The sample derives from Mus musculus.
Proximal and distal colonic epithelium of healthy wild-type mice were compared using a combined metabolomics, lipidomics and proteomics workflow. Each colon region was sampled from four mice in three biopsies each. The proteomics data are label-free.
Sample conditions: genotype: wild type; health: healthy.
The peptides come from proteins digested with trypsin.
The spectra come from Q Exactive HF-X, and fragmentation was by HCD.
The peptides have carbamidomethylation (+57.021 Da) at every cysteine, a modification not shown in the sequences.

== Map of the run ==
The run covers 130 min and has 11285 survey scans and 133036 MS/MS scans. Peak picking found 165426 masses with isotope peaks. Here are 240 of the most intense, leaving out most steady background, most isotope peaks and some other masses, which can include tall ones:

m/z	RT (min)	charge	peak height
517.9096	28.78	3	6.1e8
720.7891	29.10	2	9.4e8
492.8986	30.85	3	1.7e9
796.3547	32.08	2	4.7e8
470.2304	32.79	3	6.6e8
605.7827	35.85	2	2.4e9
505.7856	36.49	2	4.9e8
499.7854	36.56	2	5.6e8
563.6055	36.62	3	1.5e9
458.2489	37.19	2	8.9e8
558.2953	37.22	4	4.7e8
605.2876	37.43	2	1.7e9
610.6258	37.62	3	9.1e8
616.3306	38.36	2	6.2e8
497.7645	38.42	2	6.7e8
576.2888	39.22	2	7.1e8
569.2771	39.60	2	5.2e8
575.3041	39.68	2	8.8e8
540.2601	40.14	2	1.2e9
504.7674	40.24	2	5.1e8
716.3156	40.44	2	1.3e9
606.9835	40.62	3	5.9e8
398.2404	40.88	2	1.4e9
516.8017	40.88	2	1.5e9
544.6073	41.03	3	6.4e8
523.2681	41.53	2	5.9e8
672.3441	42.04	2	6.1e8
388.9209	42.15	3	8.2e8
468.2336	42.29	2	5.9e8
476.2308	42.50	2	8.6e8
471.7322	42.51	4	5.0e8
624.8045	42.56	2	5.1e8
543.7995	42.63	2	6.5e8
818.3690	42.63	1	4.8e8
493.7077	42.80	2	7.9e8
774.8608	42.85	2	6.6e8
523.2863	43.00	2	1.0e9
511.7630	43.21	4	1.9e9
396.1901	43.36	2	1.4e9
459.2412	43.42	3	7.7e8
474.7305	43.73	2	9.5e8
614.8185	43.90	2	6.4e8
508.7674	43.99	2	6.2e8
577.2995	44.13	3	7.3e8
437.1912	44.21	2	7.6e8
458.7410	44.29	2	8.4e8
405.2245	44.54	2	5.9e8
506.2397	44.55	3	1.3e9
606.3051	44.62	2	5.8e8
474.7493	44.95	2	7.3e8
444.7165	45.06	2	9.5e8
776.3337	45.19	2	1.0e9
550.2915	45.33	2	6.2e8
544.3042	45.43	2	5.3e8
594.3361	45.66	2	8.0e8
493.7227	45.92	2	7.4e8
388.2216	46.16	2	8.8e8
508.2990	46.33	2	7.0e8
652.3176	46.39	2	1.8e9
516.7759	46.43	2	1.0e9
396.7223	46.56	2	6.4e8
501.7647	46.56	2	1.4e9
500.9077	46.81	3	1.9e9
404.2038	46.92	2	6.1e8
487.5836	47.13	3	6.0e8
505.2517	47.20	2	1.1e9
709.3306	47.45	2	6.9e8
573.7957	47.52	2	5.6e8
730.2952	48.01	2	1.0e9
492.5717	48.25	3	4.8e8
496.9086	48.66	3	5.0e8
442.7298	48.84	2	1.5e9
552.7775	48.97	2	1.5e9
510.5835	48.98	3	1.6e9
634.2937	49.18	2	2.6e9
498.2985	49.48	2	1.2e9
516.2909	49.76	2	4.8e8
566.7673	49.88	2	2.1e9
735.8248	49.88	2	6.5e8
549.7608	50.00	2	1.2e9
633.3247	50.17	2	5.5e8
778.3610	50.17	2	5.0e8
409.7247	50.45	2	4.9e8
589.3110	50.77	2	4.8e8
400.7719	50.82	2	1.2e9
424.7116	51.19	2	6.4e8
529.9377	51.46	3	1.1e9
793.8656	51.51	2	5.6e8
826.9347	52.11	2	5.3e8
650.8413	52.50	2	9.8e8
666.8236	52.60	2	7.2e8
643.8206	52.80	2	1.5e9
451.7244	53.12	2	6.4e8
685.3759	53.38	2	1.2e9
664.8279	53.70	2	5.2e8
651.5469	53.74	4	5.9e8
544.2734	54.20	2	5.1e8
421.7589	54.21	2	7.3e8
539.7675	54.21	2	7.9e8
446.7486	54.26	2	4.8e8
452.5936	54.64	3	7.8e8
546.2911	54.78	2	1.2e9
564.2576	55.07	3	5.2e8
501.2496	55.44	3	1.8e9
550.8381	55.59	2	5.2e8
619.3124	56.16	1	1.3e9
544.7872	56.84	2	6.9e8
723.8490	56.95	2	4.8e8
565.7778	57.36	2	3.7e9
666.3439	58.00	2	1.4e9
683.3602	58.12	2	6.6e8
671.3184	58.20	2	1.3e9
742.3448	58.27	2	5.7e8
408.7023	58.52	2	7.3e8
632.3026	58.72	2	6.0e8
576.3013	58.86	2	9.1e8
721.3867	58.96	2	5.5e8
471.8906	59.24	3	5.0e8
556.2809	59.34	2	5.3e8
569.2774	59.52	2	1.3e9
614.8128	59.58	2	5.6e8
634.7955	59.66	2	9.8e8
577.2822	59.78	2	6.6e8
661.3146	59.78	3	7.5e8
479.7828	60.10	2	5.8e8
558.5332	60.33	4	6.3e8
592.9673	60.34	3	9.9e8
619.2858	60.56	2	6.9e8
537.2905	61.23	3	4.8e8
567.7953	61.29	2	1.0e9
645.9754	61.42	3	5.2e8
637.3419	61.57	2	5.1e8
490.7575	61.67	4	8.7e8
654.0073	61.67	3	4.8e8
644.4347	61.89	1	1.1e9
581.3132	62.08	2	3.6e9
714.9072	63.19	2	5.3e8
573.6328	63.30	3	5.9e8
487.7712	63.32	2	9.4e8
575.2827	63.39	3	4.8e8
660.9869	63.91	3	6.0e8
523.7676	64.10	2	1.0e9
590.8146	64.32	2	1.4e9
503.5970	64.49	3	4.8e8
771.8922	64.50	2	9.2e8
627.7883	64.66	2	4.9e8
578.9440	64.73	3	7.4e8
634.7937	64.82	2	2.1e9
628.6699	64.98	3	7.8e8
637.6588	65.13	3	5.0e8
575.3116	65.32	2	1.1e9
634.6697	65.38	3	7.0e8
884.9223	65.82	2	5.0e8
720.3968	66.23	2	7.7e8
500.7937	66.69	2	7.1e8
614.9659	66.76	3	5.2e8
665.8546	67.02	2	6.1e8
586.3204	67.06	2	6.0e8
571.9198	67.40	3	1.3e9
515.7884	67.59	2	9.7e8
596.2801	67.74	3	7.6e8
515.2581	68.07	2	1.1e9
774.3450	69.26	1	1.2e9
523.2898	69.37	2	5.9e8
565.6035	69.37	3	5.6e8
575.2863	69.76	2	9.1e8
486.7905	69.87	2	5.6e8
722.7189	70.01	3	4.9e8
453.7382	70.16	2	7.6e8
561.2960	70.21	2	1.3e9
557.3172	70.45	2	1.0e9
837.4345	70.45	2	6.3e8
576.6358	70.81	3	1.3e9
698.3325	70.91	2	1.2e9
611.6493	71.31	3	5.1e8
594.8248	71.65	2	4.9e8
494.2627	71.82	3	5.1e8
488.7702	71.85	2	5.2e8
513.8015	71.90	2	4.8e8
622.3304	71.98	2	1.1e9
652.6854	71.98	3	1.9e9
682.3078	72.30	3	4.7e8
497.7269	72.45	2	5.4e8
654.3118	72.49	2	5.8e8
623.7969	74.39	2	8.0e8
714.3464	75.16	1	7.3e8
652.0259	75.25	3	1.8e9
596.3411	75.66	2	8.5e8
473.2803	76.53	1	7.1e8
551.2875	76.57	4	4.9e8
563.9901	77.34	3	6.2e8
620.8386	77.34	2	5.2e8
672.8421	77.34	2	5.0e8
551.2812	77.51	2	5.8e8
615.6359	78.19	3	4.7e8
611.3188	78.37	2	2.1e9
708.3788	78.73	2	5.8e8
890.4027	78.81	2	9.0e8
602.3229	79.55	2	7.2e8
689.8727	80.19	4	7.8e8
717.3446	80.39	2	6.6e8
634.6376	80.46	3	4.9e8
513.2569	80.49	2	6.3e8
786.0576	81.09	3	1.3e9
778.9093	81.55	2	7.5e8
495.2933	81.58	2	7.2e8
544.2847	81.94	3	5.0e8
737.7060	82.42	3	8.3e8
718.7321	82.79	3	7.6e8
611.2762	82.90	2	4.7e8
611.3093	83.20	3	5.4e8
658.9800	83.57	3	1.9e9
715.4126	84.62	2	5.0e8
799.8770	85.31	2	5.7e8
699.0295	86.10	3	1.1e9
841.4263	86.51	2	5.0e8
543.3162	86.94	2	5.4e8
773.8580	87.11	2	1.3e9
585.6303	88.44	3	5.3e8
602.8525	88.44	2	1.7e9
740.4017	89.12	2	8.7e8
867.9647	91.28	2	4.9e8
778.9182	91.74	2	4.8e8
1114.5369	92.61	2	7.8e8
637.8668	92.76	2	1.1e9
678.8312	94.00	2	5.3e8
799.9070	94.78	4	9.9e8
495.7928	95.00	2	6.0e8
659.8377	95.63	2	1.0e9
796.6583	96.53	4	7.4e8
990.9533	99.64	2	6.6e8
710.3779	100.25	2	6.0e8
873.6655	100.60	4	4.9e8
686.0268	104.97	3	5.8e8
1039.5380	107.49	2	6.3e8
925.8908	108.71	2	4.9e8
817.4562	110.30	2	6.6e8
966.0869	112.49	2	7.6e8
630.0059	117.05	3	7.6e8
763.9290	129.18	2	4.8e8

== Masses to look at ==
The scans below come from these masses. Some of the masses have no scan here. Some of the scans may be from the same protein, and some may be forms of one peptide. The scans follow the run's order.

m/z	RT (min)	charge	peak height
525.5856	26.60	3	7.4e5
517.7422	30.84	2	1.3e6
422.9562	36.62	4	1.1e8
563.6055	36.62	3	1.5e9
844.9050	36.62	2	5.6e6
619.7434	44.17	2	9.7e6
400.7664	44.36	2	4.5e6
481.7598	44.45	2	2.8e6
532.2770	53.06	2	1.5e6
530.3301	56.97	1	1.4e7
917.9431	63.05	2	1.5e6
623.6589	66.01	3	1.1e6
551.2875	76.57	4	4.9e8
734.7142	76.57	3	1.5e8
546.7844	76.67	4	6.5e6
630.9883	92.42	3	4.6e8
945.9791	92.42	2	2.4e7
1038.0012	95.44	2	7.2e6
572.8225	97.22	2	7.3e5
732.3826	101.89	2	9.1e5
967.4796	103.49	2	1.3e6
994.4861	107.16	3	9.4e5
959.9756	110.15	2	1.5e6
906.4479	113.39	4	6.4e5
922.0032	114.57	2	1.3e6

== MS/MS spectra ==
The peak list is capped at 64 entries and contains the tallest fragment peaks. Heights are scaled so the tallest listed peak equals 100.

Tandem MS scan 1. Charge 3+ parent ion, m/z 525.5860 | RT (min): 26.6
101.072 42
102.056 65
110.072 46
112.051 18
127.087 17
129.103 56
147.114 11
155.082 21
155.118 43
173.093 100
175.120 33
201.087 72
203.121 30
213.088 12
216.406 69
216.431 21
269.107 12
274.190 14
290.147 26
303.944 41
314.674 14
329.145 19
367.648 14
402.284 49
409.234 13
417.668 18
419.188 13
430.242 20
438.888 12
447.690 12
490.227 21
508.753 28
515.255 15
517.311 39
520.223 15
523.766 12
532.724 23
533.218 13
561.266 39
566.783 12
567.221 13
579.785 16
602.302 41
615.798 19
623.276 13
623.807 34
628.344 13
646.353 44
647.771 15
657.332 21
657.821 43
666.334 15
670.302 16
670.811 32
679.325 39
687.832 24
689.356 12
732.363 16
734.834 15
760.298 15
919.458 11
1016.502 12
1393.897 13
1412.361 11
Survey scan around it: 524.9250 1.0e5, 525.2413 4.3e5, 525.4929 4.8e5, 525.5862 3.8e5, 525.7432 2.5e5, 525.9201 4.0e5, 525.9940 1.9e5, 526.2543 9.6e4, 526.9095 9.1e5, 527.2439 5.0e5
Plausible peptides:
1) AEQAEADKK[Carbamyl]AAEDR (0.50)
2) AEQAEADK[Carbamyl]KAAEDR (0.35)
Localization is not certain.
Protein: Tropomyosin alpha-1 chain (Tpm1, P58771)
Fragment ions, taking the likeliest candidate: 101.07 [Imm-Q]; 102.06 [Imm-E]; 173.09 [a2]; 175.12 [y1]; 201.09 [b2]; 290.15 [y2]; 329.15 [b3]; 419.19 [y3]; 490.23 [y4]; 515.26 [y9-NH3++]; 523.77 [y9++]; 561.27 [y5]; 623.81 [y11++]; 679.33 [y12-NH3++]; 687.83 [y12++]; 732.36 [y6]

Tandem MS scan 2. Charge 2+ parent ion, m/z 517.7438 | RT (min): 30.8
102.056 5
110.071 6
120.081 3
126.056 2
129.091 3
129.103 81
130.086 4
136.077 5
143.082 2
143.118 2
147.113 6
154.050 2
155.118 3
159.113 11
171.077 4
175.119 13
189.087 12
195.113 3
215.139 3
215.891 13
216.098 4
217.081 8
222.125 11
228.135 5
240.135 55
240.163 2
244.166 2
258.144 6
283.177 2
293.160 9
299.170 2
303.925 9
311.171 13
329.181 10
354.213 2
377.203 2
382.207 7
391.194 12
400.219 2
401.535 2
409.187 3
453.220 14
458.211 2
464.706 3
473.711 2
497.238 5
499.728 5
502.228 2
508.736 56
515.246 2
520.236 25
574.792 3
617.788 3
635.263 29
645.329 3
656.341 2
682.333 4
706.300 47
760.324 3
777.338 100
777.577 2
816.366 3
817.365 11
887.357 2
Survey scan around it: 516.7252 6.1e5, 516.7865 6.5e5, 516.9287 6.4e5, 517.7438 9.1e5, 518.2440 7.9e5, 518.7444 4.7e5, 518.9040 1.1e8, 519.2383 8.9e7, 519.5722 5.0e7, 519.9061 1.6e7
Plausible peptides:
1) EKAADESER (0.99)
Protein: Tropomyosin alpha-1 chain (Tpm1, P58771) (or a close relative)
Fragment ions: 102.06 [a1]; 143.08 [int(AA)]; 175.12 [y1]; 189.09 [int(ES-CO)]; 217.08 [int(ES)]; 240.14 [b2-H2O]; 258.14 [b2]; 311.17 [b3-H2O]; 329.18 [b3]; 382.21 [b4-H2O]; 391.19 [y3]; 400.22 [b4]; 453.22 [y8++]; 497.24 [b5-H2O]; 502.23 [y4-H2O]; 508.74 [precursor-H2O++]; 515.25 [b5]; 520.24 [y4]; 635.26 [y5]; 706.30 [y6]; 777.34 [y7]

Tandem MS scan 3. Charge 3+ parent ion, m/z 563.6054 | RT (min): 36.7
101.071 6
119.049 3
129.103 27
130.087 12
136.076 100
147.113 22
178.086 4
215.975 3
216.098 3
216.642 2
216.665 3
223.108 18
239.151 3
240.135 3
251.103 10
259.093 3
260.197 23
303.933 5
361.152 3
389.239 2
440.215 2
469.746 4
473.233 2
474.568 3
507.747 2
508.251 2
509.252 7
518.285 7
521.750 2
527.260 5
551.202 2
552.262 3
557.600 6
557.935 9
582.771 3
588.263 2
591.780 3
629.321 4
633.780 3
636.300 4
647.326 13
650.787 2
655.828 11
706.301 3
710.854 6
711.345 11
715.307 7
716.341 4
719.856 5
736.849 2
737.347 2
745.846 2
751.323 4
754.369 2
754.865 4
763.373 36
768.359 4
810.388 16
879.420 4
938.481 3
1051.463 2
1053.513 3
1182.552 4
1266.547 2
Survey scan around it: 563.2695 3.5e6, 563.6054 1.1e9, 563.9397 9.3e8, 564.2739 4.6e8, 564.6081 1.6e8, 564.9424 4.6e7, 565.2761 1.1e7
Plausible peptides:
1) YSQKEDKYEEEIK (0.99)
Protein: Tropomyosin alpha-1 chain (Tpm1, P58771) (or a close relative)
Fragment ions: 101.07 [Imm-Q]; 129.10 [y1-H2O]; 130.09 [y1-NH3]; 136.08 [Imm-Y]; 147.11 [y1]; 216.10 [int(SQ)]; 223.11 [a2]; 251.10 [b2]; 259.09 [int(EE)]; 260.20 [y2]; 361.15 [b3-H2O]; 389.24 [y3]; 440.22 [b7++]; 469.75 [y7++]; 473.23 [int(SQKE)]; 509.25 [y12+++]; 518.29 [y4]; 521.75 [b8++]; 527.26 [y8++]; 551.20 [int(YEEE)]; 557.60 [precursor-H2O+++]; 557.94 [precursor-NH3+++]; 582.77 [y9-H2O++]; 591.78 [y9++]; 629.32 [y5-H2O]; 636.30 [b5]; 647.33 [y5]; 650.79 [b10++]; 655.83 [y10++]; 706.30 [b11-H2O++]; 710.85 [y11-H2O++]; 711.35 [y11-NH3++]; 715.31 [b11++]; 719.86 [y11++]; 751.32 [b6]; 754.37 [y12-H2O++]; 754.87 [y12-NH3++]; 763.37 [y12++]; 810.39 [y6]; 879.42 [b7]; 938.48 [y7]; 1053.51 [y8]; 1182.55 [y9]

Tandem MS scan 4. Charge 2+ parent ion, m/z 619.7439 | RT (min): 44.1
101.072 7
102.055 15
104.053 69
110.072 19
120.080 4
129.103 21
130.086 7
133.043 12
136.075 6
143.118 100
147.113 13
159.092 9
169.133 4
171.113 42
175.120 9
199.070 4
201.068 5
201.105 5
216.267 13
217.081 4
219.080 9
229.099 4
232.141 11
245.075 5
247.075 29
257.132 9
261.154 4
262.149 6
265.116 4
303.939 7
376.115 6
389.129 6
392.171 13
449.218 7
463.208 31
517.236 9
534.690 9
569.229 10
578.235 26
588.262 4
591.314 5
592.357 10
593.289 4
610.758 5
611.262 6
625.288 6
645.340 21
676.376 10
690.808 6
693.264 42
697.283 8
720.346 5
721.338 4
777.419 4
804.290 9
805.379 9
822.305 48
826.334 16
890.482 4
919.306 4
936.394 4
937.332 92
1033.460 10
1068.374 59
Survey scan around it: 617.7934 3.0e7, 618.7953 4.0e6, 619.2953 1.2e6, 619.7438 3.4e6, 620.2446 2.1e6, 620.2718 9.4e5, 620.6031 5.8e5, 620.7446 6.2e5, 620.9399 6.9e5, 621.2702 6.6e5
Plausible peptides:
1) GIMDEDDACGR (0.99)
Protein: Junction plakoglobin (Jup, Q02257)
Fragment ions: 102.06 [Imm-E]; 104.05 [Imm-M]; 133.04 [Imm-C(cam)]; 143.12 [a2]; 171.11 [b2]; 175.12 [y1]; 217.08 [int(DE-CO)]; 219.08 [int(MD-CO)]; 232.14 [y2]; 245.08 [int(DE)]; 247.08 [int(MD)]; 392.17 [y3]; 463.21 [y4]; 534.69 [y9++]; 578.24 [y5]; 693.26 [y6]; 804.29 [y7-H2O]; 822.31 [y7]; 937.33 [y8]; 1068.37 [y9]
Likely also present: HSQTDQEPMCPVGMNK (3+), giving 147.11 [y1]; 261.15 [y2]; 449.22 [y4]; 569.23 [b5]; 645.34 [y6]; 826.33 [b7]; 1033.46 [y9]

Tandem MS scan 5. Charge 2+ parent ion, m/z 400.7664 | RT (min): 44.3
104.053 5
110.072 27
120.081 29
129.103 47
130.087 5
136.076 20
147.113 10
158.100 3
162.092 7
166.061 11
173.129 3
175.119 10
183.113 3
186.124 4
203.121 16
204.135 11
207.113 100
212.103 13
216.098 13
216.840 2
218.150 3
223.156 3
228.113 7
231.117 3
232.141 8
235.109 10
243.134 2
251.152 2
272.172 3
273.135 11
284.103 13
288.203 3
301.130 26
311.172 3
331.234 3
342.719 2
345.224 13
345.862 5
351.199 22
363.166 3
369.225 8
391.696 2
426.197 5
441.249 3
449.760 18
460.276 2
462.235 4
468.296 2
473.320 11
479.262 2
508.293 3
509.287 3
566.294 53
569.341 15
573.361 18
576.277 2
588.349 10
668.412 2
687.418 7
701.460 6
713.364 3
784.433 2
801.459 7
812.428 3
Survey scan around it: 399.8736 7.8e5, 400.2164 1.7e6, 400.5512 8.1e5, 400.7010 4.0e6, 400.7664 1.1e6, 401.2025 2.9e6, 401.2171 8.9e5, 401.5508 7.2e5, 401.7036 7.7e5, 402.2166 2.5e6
Plausible peptides:
1) VKLELAK (0.90)
Fragment ions: 129.10 [y1-H2O]; 130.09 [y1-NH3]; 147.11 [y1]; 218.15 [y2]; 331.23 [y3]; 342.72 [y6-NH3++]; 460.28 [y4]; 573.36 [y5]; 701.46 [y6]
Likely also present: MVTVPPR (2+), giving 175.12 [y1]; 231.12 [b2]; 272.17 [y2]; 369.23 [y3]; 468.30 [y4]; 569.34 [y5]; 668.41 [y6]

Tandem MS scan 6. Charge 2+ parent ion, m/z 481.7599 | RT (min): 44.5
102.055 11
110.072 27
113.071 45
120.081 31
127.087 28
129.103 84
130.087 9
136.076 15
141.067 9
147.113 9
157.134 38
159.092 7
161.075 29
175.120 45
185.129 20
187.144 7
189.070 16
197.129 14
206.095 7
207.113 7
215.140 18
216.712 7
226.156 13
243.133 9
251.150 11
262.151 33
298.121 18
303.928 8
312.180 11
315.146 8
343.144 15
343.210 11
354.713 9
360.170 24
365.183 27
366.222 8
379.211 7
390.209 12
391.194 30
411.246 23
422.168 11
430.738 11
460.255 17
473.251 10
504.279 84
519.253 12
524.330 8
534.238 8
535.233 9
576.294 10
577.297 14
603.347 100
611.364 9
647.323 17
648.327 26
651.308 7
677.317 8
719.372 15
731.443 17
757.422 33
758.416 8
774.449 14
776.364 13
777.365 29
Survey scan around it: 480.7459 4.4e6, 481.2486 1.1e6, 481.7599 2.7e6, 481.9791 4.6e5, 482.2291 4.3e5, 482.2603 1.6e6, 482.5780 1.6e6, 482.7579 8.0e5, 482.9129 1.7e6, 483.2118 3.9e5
Plausible peptides:
1) GMK[Carbamyl]VIESR (0.70)
2) [Carbamyl]-GMKVIESR (0.20)
Localization is not certain.
Protein: Tropomyosin alpha-1 chain (Tpm1, P58771)
Fragment ions, taking the likeliest candidate: 102.06 [Imm-E]; 161.08 [a2]; 175.12 [y1]; 189.07 [b2]; 262.15 [y2]; 343.14 [b3-NH3]; 360.17 [b3]; 379.21 [y6-NH3++]; 391.19 [y3]; 504.28 [y4]; 603.35 [y5]; 757.42 [y6-NH3]; 774.45 [y6]

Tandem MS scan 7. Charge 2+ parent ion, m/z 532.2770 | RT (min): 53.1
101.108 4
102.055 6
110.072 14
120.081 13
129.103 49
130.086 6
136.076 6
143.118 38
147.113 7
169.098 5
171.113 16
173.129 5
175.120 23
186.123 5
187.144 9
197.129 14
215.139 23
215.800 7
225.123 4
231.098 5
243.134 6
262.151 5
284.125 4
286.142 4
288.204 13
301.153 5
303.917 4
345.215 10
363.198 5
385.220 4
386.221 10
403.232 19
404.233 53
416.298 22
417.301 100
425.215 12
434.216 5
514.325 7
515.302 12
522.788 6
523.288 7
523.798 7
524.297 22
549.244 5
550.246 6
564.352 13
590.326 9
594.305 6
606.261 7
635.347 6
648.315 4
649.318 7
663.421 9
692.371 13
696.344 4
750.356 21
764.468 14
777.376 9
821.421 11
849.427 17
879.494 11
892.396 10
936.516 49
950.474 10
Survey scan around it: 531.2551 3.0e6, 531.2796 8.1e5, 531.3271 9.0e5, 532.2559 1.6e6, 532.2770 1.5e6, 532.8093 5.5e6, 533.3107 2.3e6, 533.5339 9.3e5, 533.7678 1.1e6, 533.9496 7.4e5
Plausible peptides:
1) ELEGPIYSR (0.90)
Protein: SLIT-ROBO Rho GTPase-activating protein 2 (Srgap2, Q91Z67)
Fragment ions: 102.06 [a1]; 136.08 [Imm-Y]; 175.12 [y1]; 215.14 [a2]; 225.12 [b2-H2O]; 243.13 [b2]; 262.15 [y2]; 425.22 [y3]; 635.35 [y5]; 692.37 [y6]; 821.42 [y7]
Likely also present: KGDTVYILR (2+), giving 186.12 [b2]; 288.20 [y2]; 301.15 [b3]; 564.35 [y4]; 663.42 [y5]; 764.47 [y6]; 879.49 [y7]; 936.52 [y8]

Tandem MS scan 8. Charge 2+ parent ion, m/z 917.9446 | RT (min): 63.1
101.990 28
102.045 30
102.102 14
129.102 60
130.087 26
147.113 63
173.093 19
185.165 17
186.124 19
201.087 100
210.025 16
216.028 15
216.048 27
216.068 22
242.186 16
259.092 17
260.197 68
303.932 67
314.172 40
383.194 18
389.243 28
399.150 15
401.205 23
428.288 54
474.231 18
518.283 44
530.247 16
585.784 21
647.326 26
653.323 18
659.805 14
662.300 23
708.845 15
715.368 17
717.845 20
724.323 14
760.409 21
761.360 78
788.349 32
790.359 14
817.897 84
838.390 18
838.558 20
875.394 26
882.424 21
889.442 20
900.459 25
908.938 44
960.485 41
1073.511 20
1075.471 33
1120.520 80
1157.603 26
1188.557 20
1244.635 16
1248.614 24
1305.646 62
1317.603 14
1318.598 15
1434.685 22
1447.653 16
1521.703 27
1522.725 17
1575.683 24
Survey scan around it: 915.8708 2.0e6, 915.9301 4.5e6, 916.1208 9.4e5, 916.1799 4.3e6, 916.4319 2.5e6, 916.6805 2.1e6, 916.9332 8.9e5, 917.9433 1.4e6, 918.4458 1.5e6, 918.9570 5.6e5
Plausible peptides:
1) AELSEGKCAELEEELK (0.99)
Protein: Tropomyosin alpha-1 chain (Tpm1, P58771)
Fragment ions: 129.10 [y1-H2O]; 130.09 [y1-NH3]; 147.11 [y1]; 173.09 [a2]; 186.12 [int(GK)]; 201.09 [b2]; 242.19 [y2-H2O]; 259.09 [int(EE)]; 260.20 [y2]; 314.17 [b3]; 383.19 [b4-H2O]; 389.24 [y3]; 401.21 [b4]; 518.28 [y4]; 530.25 [b5]; 585.78 [b11-H2O++]; 647.33 [y5]; 653.32 [y11++]; 708.85 [y12-H2O++]; 715.37 [b7]; 717.85 [y12++]; 760.41 [y6]; 761.36 [y13++]; 788.35 [b14++]; 817.90 [y14++]; 875.39 [b8]; 882.42 [y15++]; 889.44 [y7]; 908.94 [precursor-H2O++]; 960.49 [y8]; 1075.47 [b10]; 1120.52 [y9]; 1188.56 [b11]; 1248.61 [y10]; 1305.65 [y11]; 1317.60 [b12]; 1318.60 [b12 M+1]; 1434.69 [y12]; 1521.70 [y13]; 1575.68 [b14]

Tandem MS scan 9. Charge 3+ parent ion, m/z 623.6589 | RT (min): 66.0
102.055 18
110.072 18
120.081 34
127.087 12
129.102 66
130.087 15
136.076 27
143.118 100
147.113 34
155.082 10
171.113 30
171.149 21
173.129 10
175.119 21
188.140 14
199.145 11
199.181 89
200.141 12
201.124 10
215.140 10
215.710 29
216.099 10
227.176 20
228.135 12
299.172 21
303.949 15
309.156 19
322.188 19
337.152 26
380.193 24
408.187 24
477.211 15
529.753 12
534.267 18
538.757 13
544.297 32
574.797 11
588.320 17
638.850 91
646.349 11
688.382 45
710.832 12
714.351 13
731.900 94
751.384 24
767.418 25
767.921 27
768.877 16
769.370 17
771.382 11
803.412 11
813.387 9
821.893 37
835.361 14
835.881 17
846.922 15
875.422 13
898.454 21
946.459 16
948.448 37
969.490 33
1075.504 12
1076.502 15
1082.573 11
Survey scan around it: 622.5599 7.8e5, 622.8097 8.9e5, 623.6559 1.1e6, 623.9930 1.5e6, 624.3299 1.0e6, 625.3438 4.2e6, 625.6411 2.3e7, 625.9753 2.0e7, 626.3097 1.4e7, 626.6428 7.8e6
Plausible peptides:
1) LITNSEEIAFYNGNKR (0.99)
Protein: ATP-binding cassette sub-family D member 3 (Abcd3, P55096)
Fragment ions: 102.06 [Imm-E]; 120.08 [Imm-F]; 136.08 [Imm-Y]; 175.12 [y1]; 199.18 [a2]; 227.18 [b2]; 588.32 [y5]; 714.35 [y12++]; 751.38 [y6]; 769.37 [b7-H2O]; 813.39 [y14-NH3++]; 821.89 [y14++]; 898.45 [y7]; 969.49 [y8]; 1082.57 [y9]

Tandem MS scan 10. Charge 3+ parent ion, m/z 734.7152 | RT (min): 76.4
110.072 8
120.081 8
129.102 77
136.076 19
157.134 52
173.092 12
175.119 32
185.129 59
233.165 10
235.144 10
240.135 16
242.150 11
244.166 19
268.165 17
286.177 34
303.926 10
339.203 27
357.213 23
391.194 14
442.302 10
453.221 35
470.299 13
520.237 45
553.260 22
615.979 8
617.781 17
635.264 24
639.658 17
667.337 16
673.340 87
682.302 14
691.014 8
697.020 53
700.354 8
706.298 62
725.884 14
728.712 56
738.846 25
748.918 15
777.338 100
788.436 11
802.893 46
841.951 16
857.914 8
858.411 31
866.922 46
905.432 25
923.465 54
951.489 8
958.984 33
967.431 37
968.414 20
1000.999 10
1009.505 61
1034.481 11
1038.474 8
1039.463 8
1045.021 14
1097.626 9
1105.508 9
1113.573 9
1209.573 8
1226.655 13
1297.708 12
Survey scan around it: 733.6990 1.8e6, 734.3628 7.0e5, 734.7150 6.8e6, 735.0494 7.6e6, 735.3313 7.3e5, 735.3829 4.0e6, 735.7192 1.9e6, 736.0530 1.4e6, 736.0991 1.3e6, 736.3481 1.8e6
Against scan 2, the neutral mass is about 1167.65 Da heavier. Recurring here: scan 2's y1, y3, y4, y5, y6, y7 and y8++.
Plausible peptides:
1) LATALQKLEEAEKAADESER (0.99)
Protein: Tropomyosin alpha-1 chain (Tpm1, P58771) (or a close relative)
Fragment ions: 157.13 [a2]; 173.09 [int(AT)]; 175.12 [y1]; 185.13 [b2]; 242.15 [int(LQ)]; 268.17 [b3-H2O]; 286.18 [b3]; 339.20 [b4-H2O]; 357.21 [b4]; 391.19 [y3]; 442.30 [a5]; 453.22 [y8++]; 470.30 [b5]; 520.24 [y4]; 553.26 [y10++]; 617.78 [y11++]; 635.26 [y5]; 639.66 [y17+++]; 673.34 [y18+++]; 682.30 [y12++]; 697.02 [y19+++]; 706.30 [y6]; 728.71 [precursor-H2O+++]; 738.85 [y13++]; 748.92 [b14++]; 777.34 [y7]; 802.89 [y14++]; 841.95 [b16++]; 857.91 [y15-H2O++]; 858.41 [y15-NH3++]; 866.92 [y15++]; 905.43 [y8]; 923.47 [y16++]; 958.98 [y17++]; 1001.00 [y18-NH3++]; 1009.51 [y18++]; 1034.48 [y9]; 1045.02 [y19++]; 1097.63 [b10]; 1105.51 [y10]; 1297.71 [b12]

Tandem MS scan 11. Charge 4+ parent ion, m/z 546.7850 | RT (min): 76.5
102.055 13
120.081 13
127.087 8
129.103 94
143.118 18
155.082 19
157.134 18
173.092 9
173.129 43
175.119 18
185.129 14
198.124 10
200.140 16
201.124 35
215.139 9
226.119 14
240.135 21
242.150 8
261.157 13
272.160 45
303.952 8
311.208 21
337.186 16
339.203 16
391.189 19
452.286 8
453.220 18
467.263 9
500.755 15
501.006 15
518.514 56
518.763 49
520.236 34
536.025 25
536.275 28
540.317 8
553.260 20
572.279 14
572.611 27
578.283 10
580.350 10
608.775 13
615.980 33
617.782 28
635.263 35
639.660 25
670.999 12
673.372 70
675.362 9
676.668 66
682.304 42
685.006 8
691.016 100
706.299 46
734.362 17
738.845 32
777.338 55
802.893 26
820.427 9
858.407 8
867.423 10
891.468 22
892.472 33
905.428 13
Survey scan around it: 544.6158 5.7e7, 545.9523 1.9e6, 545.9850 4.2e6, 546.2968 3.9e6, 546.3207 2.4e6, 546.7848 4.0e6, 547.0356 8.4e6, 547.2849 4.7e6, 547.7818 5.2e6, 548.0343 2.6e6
Against scan 10, this peptide measures about 18.01 Da lighter. The peaks in common include scan 10's y8, y8++, y10++, y11++, y12++, y13++, y14++ and y17+++. Shifted by that mass, divided by the ion's charge: scan 10's b4 to 339.20, b5 to 452.29, y19+++ to 691.02.
Plausible peptides:
1) LAT[Dehydrated]ALQKLEEAEKAADESER (0.85)
Protein: Tropomyosin alpha-1 chain (Tpm1, P58771) (or a close relative)
Fragment ions: 102.06 [Imm-E]; 127.09 [int(AT[Dehydrated]-CO)]; 155.08 [int(AT[Dehydrated])]; 157.13 [a2]; 175.12 [y1]; 185.13 [b2]; 200.14 [int(KA)]; 226.12 [int(AT[Dehydrated]A)]; 242.15 [int(LQ)]; 311.21 [a4]; 339.20 [b4]; 391.19 [y3]; 452.29 [b5]; 453.22 [y8++]; 500.76 [y18++++]; 501.01 [y18++++ M+1]; 518.51 [y19++++]; 518.76 [y19++++ M+1]; 520.24 [y4]; 553.26 [y10++]; 578.28 [y15+++]; 580.35 [b6]; 608.78 [y11-H2O++]; 615.98 [y16+++]; 617.78 [y11++]; 635.26 [y5]; 639.66 [y17+++]; 682.30 [y12++]; 691.02 [y19+++]; 706.30 [y6]; 738.85 [y13++]; 777.34 [y7]; 802.89 [y14++]; 858.41 [y15-NH3++]; 905.43 [y8]

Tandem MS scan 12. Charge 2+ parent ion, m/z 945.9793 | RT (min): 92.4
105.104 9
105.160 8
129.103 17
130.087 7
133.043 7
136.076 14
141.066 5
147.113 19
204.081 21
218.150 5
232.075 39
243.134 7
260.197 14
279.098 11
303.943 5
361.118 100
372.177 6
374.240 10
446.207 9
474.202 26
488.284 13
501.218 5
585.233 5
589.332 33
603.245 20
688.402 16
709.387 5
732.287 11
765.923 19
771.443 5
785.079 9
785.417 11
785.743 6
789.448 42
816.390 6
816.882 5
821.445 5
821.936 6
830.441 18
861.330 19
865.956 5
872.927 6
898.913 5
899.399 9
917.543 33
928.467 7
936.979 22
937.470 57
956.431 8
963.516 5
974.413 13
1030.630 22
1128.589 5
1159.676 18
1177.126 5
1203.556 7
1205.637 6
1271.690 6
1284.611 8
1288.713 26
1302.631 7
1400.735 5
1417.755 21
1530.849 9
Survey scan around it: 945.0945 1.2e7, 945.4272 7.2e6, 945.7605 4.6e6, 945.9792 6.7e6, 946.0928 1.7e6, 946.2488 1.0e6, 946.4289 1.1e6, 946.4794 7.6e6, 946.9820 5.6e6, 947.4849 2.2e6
Plausible peptides:
1) CAELEEELKTVTNNLK (0.99)
Protein: Tropomyosin alpha-1 chain (Tpm1, P58771)
Fragment ions: 129.10 [y1-H2O]; 130.09 [y1-NH3]; 133.04 [a1]; 147.11 [y1]; 204.08 [a2]; 232.08 [b2]; 243.13 [int(EL)]; 260.20 [y2]; 361.12 [b3]; 372.18 [int(ELE)]; 374.24 [y3]; 446.21 [a4]; 474.20 [b4]; 488.28 [y4]; 501.22 [int(ELEE)]; 585.23 [b5-H2O]; 589.33 [y5]; 603.25 [b5]; 688.40 [y6]; 709.39 [y12++]; 732.29 [b6]; 765.92 [y13++]; 771.44 [y7-H2O]; 789.45 [y7]; 816.39 [b14++]; 821.45 [y14-H2O++]; 821.94 [y14-NH3++]; 830.44 [y14++]; 861.33 [b7]; 865.96 [y15++]; 872.93 [b15++]; 917.54 [y8]; 936.98 [precursor-H2O++]; 937.47 [precursor-NH3++]; 974.41 [b8]; 1030.63 [y9]; 1159.68 [y10]; 1203.56 [b10]; 1271.69 [y11-NH3]; 1284.61 [b11-H2O]; 1288.71 [y11]; 1302.63 [b11]; 1400.74 [y12-NH3]; 1417.76 [y12]; 1530.85 [y13]

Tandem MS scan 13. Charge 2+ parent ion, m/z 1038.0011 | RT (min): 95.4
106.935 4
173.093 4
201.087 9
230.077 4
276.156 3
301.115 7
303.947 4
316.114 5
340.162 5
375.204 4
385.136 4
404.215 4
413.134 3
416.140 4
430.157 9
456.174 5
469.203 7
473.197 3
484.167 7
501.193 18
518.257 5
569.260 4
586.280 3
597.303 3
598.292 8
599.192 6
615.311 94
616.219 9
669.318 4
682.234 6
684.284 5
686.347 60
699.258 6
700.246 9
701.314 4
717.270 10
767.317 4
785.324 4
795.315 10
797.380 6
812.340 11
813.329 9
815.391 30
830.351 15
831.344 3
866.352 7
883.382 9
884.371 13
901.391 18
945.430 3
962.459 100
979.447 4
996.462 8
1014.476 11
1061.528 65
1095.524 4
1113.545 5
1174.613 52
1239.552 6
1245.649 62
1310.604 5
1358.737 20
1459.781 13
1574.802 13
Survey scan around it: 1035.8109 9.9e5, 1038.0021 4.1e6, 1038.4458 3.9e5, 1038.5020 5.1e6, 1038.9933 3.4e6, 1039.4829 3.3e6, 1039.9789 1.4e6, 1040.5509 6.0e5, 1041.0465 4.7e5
Plausible peptides:
1) AEDNADTLALVFEAPNQEK (0.99)
Protein: Proliferating cell nuclear antigen (Pcna, P17918)
Fragment ions: 173.09 [a2]; 201.09 [b2]; 230.08 [int(DN)]; 276.16 [y2]; 301.12 [int(DNA)]; 316.11 [b3]; 340.16 [int(PNQ)]; 404.22 [y3]; 413.13 [b4-NH3]; 416.14 [int(DNAD)]; 430.16 [b4]; 469.20 [int(PNQE)]; 473.20 [a5]; 484.17 [b5-NH3]; 501.19 [b5]; 518.26 [y4]; 597.30 [y5-H2O]; 599.19 [b6-NH3]; 615.31 [y5]; 616.22 [b6]; 669.32 [y6-NH3]; 686.35 [y6]; 699.26 [b7-H2O]; 700.25 [b7-NH3]; 717.27 [b7]; 797.38 [y7-H2O]; 812.34 [b8-H2O]; 813.33 [b8-NH3]; 815.39 [y7]; 830.35 [b8]; 883.38 [b9-H2O]; 884.37 [b9-NH3]; 901.39 [b9]; 945.43 [y8-NH3]; 962.46 [y8]; 996.46 [b10-H2O]; 1014.48 [b10]; 1061.53 [y9]; 1095.52 [b11-H2O]; 1113.55 [b11]; 1174.61 [y10]; 1245.65 [y11]; 1358.74 [y12]; 1459.78 [y13]; 1574.80 [y14]

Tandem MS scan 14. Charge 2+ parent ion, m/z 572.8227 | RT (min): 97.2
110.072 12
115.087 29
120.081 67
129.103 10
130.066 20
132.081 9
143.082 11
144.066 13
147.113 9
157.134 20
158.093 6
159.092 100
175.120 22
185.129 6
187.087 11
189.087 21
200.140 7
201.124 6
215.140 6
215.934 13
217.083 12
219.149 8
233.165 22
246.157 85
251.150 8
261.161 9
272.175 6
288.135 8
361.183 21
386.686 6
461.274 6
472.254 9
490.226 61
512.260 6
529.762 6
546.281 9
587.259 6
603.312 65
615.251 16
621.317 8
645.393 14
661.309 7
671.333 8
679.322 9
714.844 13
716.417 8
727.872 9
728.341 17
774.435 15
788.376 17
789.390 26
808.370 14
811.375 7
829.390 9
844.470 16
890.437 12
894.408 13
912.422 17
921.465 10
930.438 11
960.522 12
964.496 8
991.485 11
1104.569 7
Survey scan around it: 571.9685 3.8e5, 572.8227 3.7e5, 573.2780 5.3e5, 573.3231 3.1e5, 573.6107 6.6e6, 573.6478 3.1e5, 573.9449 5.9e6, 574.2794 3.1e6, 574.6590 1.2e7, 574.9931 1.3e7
Plausible peptides:
1) ALWEALLNSK (0.99)
Protein: Sec1 family domain-containing protein 2 (Scfd2, Q8BTY8)
Fragment ions: 129.10 [y1-H2O]; 147.11 [y1]; 157.13 [a2]; 159.09 [Imm-W]; 185.13 [b2]; 461.27 [y4]; 472.25 [y8-NH3++]; 645.39 [y6]; 774.44 [y7]; 960.52 [y8]
Likely also present: DTFNHLTTWLEDAR (3+), giving 175.12 [y1]; 217.08 [b2]; 246.16 [y2]; 361.18 [y3]; 490.23 [y4]; 603.31 [y5]; 615.25 [b5]; 728.34 [b6]; 789.39 [y6]; 829.39 [b7]; 890.44 [y7]; 930.44 [b8]; 991.49 [y8]; 1104.57 [y9]

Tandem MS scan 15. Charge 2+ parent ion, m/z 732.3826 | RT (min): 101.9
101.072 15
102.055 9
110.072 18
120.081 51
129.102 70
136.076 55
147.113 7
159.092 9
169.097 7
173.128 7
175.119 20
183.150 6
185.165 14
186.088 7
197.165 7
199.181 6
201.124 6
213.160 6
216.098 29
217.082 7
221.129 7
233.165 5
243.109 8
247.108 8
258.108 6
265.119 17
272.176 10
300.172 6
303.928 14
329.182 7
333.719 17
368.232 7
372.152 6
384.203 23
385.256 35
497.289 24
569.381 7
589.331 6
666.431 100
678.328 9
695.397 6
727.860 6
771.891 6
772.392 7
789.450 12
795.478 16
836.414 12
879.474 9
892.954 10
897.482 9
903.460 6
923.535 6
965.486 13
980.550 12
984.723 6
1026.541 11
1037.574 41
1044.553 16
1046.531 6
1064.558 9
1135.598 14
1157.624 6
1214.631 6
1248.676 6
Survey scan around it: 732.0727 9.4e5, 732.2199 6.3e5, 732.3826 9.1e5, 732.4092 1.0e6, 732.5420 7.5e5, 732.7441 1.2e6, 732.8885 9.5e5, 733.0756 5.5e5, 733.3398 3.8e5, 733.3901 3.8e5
Plausible peptides:
1) SQIAVNDVFMALR (0.90)
Protein: Sec1 family domain-containing protein 2 (Scfd2, Q8BTY8)
Fragment ions: 101.07 [Imm-Q]; 120.08 [Imm-F]; 175.12 [y1]; 216.10 [b2]; 329.18 [b3]; 965.49 [y8]; 1064.56 [y9]; 1135.60 [y10]; 1248.68 [y11]
Likely also present: VFHLPTTTFIGGQEPALPLR (3+), giving 384.20 [b3]; 385.26 [y3]; 497.29 [b4]; 569.38 [y5]; 666.43 [y6]; 795.48 [y7]; 897.48 [b8]; 923.54 [y8]; 980.55 [y9]; 1037.57 [y10]; 1044.55 [b9]

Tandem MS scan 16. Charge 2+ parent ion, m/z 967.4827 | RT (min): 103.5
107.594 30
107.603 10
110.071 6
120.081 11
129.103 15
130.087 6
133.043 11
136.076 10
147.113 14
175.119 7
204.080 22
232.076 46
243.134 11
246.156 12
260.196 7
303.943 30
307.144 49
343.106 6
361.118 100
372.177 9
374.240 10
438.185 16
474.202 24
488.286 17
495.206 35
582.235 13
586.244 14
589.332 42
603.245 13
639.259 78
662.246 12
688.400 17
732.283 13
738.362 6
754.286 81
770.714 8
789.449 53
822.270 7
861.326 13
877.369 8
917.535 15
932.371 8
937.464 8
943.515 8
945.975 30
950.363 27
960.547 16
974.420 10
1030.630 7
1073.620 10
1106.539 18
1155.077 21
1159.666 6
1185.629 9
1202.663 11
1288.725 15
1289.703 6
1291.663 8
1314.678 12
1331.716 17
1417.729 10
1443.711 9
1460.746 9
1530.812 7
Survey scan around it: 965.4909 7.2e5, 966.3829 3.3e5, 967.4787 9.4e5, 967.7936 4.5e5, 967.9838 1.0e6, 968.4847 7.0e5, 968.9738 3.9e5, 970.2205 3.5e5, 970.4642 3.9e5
Relative to scan 12, this peptide measures about 43.01 Da heavier. The peaks in common include that scan's b8, y1, y2, y3, y4, y5, y6 and y7. Moved by the same mass: scan 12's y8 to 960.55, y9 to 1073.62, y10 to 1202.66, y11 to 1331.72, y12 to 1460.75.
Plausible peptides:
1) CAELEEELK[Carbamyl]TVTNNLK (0.90)
Protein: Tropomyosin alpha-1 chain (Tpm1, P58771)
Fragment ions: 129.10 [y1-H2O]; 130.09 [y1-NH3]; 133.04 [a1]; 147.11 [y1]; 204.08 [a2]; 232.08 [b2]; 243.13 [int(EL)]; 260.20 [y2]; 343.11 [b3-H2O]; 361.12 [b3]; 372.18 [int(ELE)]; 374.24 [y3]; 474.20 [b4]; 488.29 [y4]; 589.33 [y5]; 603.25 [b5]; 688.40 [y6]; 732.28 [b6]; 789.45 [y7]; 861.33 [b7]; 943.52 [y8-NH3]; 960.55 [y8]; 974.42 [b8]; 1073.62 [y9]; 1202.66 [y10]; 1314.68 [y11-NH3]; 1331.72 [y11]; 1460.75 [y12]

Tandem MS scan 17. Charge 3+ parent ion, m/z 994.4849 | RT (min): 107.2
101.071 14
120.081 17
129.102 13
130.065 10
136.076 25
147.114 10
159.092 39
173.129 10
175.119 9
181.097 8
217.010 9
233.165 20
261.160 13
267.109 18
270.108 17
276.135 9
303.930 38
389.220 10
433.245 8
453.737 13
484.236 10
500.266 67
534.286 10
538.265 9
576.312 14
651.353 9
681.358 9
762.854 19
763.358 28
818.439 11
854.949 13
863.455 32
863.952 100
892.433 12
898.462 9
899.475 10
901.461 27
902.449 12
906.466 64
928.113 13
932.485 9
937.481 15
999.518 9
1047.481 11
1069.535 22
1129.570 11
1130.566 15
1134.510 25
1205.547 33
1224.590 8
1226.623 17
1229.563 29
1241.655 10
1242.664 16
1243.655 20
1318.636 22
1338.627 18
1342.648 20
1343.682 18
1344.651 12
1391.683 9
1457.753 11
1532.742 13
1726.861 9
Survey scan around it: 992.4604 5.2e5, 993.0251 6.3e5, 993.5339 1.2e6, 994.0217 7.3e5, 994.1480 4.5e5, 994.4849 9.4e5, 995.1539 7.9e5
Plausible peptides:
1) HEPLVLEGGYENWLLCYPQFTTNAK isolated at M+2 (0.98)
Protein: Ubiquitin carboxyl-terminal hydrolase 8 (Usp8, Q80U87)
Fragment ions: 101.07 [Imm-Q]; 120.08 [Imm-F]; 129.10 [y1-H2O]; 136.08 [Imm-Y]; 147.11 [y1]; 159.09 [Imm-W]; 267.11 [b2]; 433.25 [y4]; 453.74 [y8++]; 534.29 [y5]; 576.31 [b5]; 681.36 [y6]; 762.85 [b13++]; 763.36 [b13++ M+1]; 818.44 [b7]; 906.47 [y8]; 932.49 [b9]; 1069.54 [y9]; 1224.59 [b11]; 1229.56 [y10]; 1338.63 [b12]; 1342.65 [y11]

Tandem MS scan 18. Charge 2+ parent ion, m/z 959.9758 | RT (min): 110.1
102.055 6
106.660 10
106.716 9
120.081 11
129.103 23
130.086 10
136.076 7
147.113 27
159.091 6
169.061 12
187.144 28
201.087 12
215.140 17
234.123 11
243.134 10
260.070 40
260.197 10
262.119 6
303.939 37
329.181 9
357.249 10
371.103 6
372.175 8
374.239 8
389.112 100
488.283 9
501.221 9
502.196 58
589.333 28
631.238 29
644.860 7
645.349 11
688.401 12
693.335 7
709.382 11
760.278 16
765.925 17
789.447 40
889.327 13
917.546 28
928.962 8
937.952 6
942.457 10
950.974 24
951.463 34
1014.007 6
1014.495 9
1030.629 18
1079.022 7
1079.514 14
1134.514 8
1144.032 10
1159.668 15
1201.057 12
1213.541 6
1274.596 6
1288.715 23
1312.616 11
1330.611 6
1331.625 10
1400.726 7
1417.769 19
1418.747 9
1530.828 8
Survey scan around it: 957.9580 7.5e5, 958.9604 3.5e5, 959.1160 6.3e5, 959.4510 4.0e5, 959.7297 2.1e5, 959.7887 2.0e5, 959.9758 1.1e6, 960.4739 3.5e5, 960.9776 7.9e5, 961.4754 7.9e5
Against scan 12, this peptide measures about 27.99 Da heavier. Shared peaks include scan 12's y8, y9, y10, y11, y12, y12++, y13 and y13++. Shifted by that mass: scan 12's b2 to 260.07, b3 to 389.11, b4 to 502.20, b5 to 631.24, b6 to 760.28.
Plausible peptides:
1) [Formyl]-CAELEEELKTVTNNLK (0.90)
Protein: Tropomyosin alpha-1 chain (Tpm1, P58771)
Fragment ions: 102.06 [Imm-E]; 129.10 [y1-H2O]; 130.09 [y1-NH3]; 147.11 [y1]; 201.09 [int(AE)]; 215.14 [int(EL-CO)]; 243.13 [int(EL)]; 260.07 [b2]; 260.20 [y2]; 371.10 [b3-H2O]; 372.18 [int(ELE)]; 374.24 [y3]; 389.11 [b3]; 488.28 [y4]; 501.22 [int(ELEE)]; 502.20 [b4]; 589.33 [y5]; 631.24 [b5]; 644.86 [y11++]; 688.40 [y6]; 709.38 [y12++]; 760.28 [b6]; 765.93 [y13++]; 789.45 [y7]; 889.33 [b7]; 917.55 [y8]; 950.97 [precursor-H2O++]; 951.46 [precursor-NH3++]; 1030.63 [y9]; 1159.67 [y10]; 1213.54 [b10-H2O]; 1288.72 [y11]; 1312.62 [b11-H2O]; 1330.61 [b11]; 1400.73 [y12-NH3]; 1417.77 [y12]; 1530.83 [y13]

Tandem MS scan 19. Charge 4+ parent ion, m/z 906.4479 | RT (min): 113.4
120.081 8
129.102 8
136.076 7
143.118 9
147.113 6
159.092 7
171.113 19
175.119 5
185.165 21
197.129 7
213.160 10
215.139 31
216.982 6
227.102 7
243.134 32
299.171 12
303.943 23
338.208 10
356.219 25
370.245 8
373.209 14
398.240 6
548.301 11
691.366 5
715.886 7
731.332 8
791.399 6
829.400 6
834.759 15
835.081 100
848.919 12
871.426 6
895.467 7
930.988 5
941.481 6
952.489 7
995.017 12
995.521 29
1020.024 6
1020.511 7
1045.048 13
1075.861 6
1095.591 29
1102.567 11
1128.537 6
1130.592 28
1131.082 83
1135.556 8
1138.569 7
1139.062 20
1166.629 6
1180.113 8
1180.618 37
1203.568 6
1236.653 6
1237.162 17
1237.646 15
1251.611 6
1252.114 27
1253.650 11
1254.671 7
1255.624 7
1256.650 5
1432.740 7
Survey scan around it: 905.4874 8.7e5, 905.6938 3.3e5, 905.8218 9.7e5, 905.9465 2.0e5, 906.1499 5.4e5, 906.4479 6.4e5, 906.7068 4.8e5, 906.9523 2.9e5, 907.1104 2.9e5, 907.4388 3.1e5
Plausible peptides:
1) VAAGVLCELAQDKEAADAIDAEGASAPLMELLHSR isolated at M+1 (0.65)
2) VAAGVLCELAQ[Deamidated]DKEAADAIDAEGASAPLMELLHSR (0.20)
The extra dalton could be deamidation or an isotope peak.
Protein: Junction plakoglobin (Jup, Q02257), if the peptide is right
Fragment ions, taking the likeliest candidate: 143.12 [a2]; 171.11 [b2]; 175.12 [y1]; 299.17 [b4]; 370.25 [a5]; 398.24 [b5]; 548.30 [y9++]; 691.37 [y13++]; 791.40 [y15++]; 848.92 [y16++]; 871.43 [b17++]; 895.47 [b9-H2O]; 941.48 [y27+++]; 1095.59 [y9]; 1166.63 [y10]; 1236.65 [y11-NH3]; 1237.65 [y11-NH3 M+1]; 1255.62 [y24++]

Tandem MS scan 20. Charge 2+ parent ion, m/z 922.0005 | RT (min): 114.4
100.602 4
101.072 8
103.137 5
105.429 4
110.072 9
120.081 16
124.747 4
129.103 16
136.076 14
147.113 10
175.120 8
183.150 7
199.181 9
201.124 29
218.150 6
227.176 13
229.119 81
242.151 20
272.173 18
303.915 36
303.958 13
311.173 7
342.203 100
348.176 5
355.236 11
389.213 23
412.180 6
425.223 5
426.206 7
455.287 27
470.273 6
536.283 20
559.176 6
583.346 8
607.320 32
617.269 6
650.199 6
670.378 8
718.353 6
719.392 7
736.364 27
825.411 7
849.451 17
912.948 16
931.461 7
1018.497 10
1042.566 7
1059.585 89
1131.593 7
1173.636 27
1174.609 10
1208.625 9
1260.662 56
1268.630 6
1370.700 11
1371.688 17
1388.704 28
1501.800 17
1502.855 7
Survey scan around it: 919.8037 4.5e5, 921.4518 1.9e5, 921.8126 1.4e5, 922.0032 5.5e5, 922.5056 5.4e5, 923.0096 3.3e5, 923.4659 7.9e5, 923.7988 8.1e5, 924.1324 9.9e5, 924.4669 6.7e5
Plausible peptides:
1) DIILQSNPLLEAFGNAK (0.99)
Protein: Unconventional myosin-Ie (Myo1e, E9Q634) (or a close relative)
Fragment ions: 101.07 [Imm-Q]; 120.08 [Imm-F]; 129.10 [y1-H2O]; 147.11 [y1]; 199.18 [int(II-CO)]; 201.12 [a2]; 218.15 [y2]; 227.18 [int(II)]; 229.12 [b2]; 242.15 [int(LQ)]; 342.20 [b3]; 355.24 [int(ILQ)]; 389.21 [y4]; 425.22 [y8++]; 455.29 [b4]; 536.28 [y5]; 583.35 [b5]; 607.32 [y6]; 670.38 [b6]; 718.35 [y7-H2O]; 736.36 [y7]; 849.45 [y8]; 1042.57 [y10-NH3]; 1059.59 [y10]; 1173.64 [y11]; 1260.66 [y12]; 1370.70 [y13-H2O]; 1371.69 [y13-NH3]; 1501.80 [y14]

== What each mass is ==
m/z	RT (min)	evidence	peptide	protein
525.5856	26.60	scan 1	AEQAEADKK[Carbamyl]AAEDR (site uncertain)	Tpm1
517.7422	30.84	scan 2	EKAADESER	Tpm1 (or a close relative)
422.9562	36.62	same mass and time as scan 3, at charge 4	YSQKEDKYEEEIK	Tpm1 (or a close relative)
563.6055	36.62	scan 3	YSQKEDKYEEEIK	Tpm1 (or a close relative)
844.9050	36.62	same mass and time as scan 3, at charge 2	YSQKEDKYEEEIK	Tpm1 (or a close relative)
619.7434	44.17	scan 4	GIMDEDDACGR	Jup
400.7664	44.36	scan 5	VKLELAK	-
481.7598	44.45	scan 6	GMK[Carbamyl]VIESR (site uncertain)	Tpm1
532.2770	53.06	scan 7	ELEGPIYSR	Srgap2
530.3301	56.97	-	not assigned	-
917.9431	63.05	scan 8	AELSEGKCAELEEELK	Tpm1
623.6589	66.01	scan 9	LITNSEEIAFYNGNKR	Abcd3
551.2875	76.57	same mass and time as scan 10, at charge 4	LATALQKLEEAEKAADESER	Tpm1 (or a close relative)
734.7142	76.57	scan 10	LATALQKLEEAEKAADESER	Tpm1 (or a close relative)
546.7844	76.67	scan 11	LAT[Dehydrated]ALQKLEEAEKAADESER	Tpm1 (or a close relative)
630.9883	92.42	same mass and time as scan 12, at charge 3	CAELEEELKTVTNNLK	Tpm1
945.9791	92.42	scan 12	CAELEEELKTVTNNLK	Tpm1
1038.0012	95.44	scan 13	AEDNADTLALVFEAPNQEK	Pcna
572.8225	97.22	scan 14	ALWEALLNSK	Scfd2
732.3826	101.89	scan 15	SQIAVNDVFMALR	Scfd2
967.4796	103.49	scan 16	CAELEEELK[Carbamyl]TVTNNLK	Tpm1
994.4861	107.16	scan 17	HEPLVLEGGYENWLLCYPQFTTNAK isolated at M+2	Usp8
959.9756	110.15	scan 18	[Formyl]-CAELEEELKTVTNNLK	Tpm1
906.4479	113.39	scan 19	VAAGVLCELAQDKEAADAIDAEGASAPLMELLHSR isolated at M+1 (uncertain)	Jup, if the peptide is right
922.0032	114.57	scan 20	DIILQSNPLLEAFGNAK	Myo1e (or a close relative)

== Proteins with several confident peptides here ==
- Scans 1, 2, 3, 6, 8, 10, 11, 12, 16 and 18: 7 peptides of Tropomyosin alpha-1 chain (Tpm1, P58771). These scans cover residues 22-35, 106-133, 183-205 and 214-226 of its 284 residues. 3 of the peptides could also come from a close relative.
- Scans 14 and 15: 2 peptides of Sec1 family domain-containing protein 2 (Scfd2, Q8BTY8). These scans cover residues 342-351 and 533-545 of its 684 residues.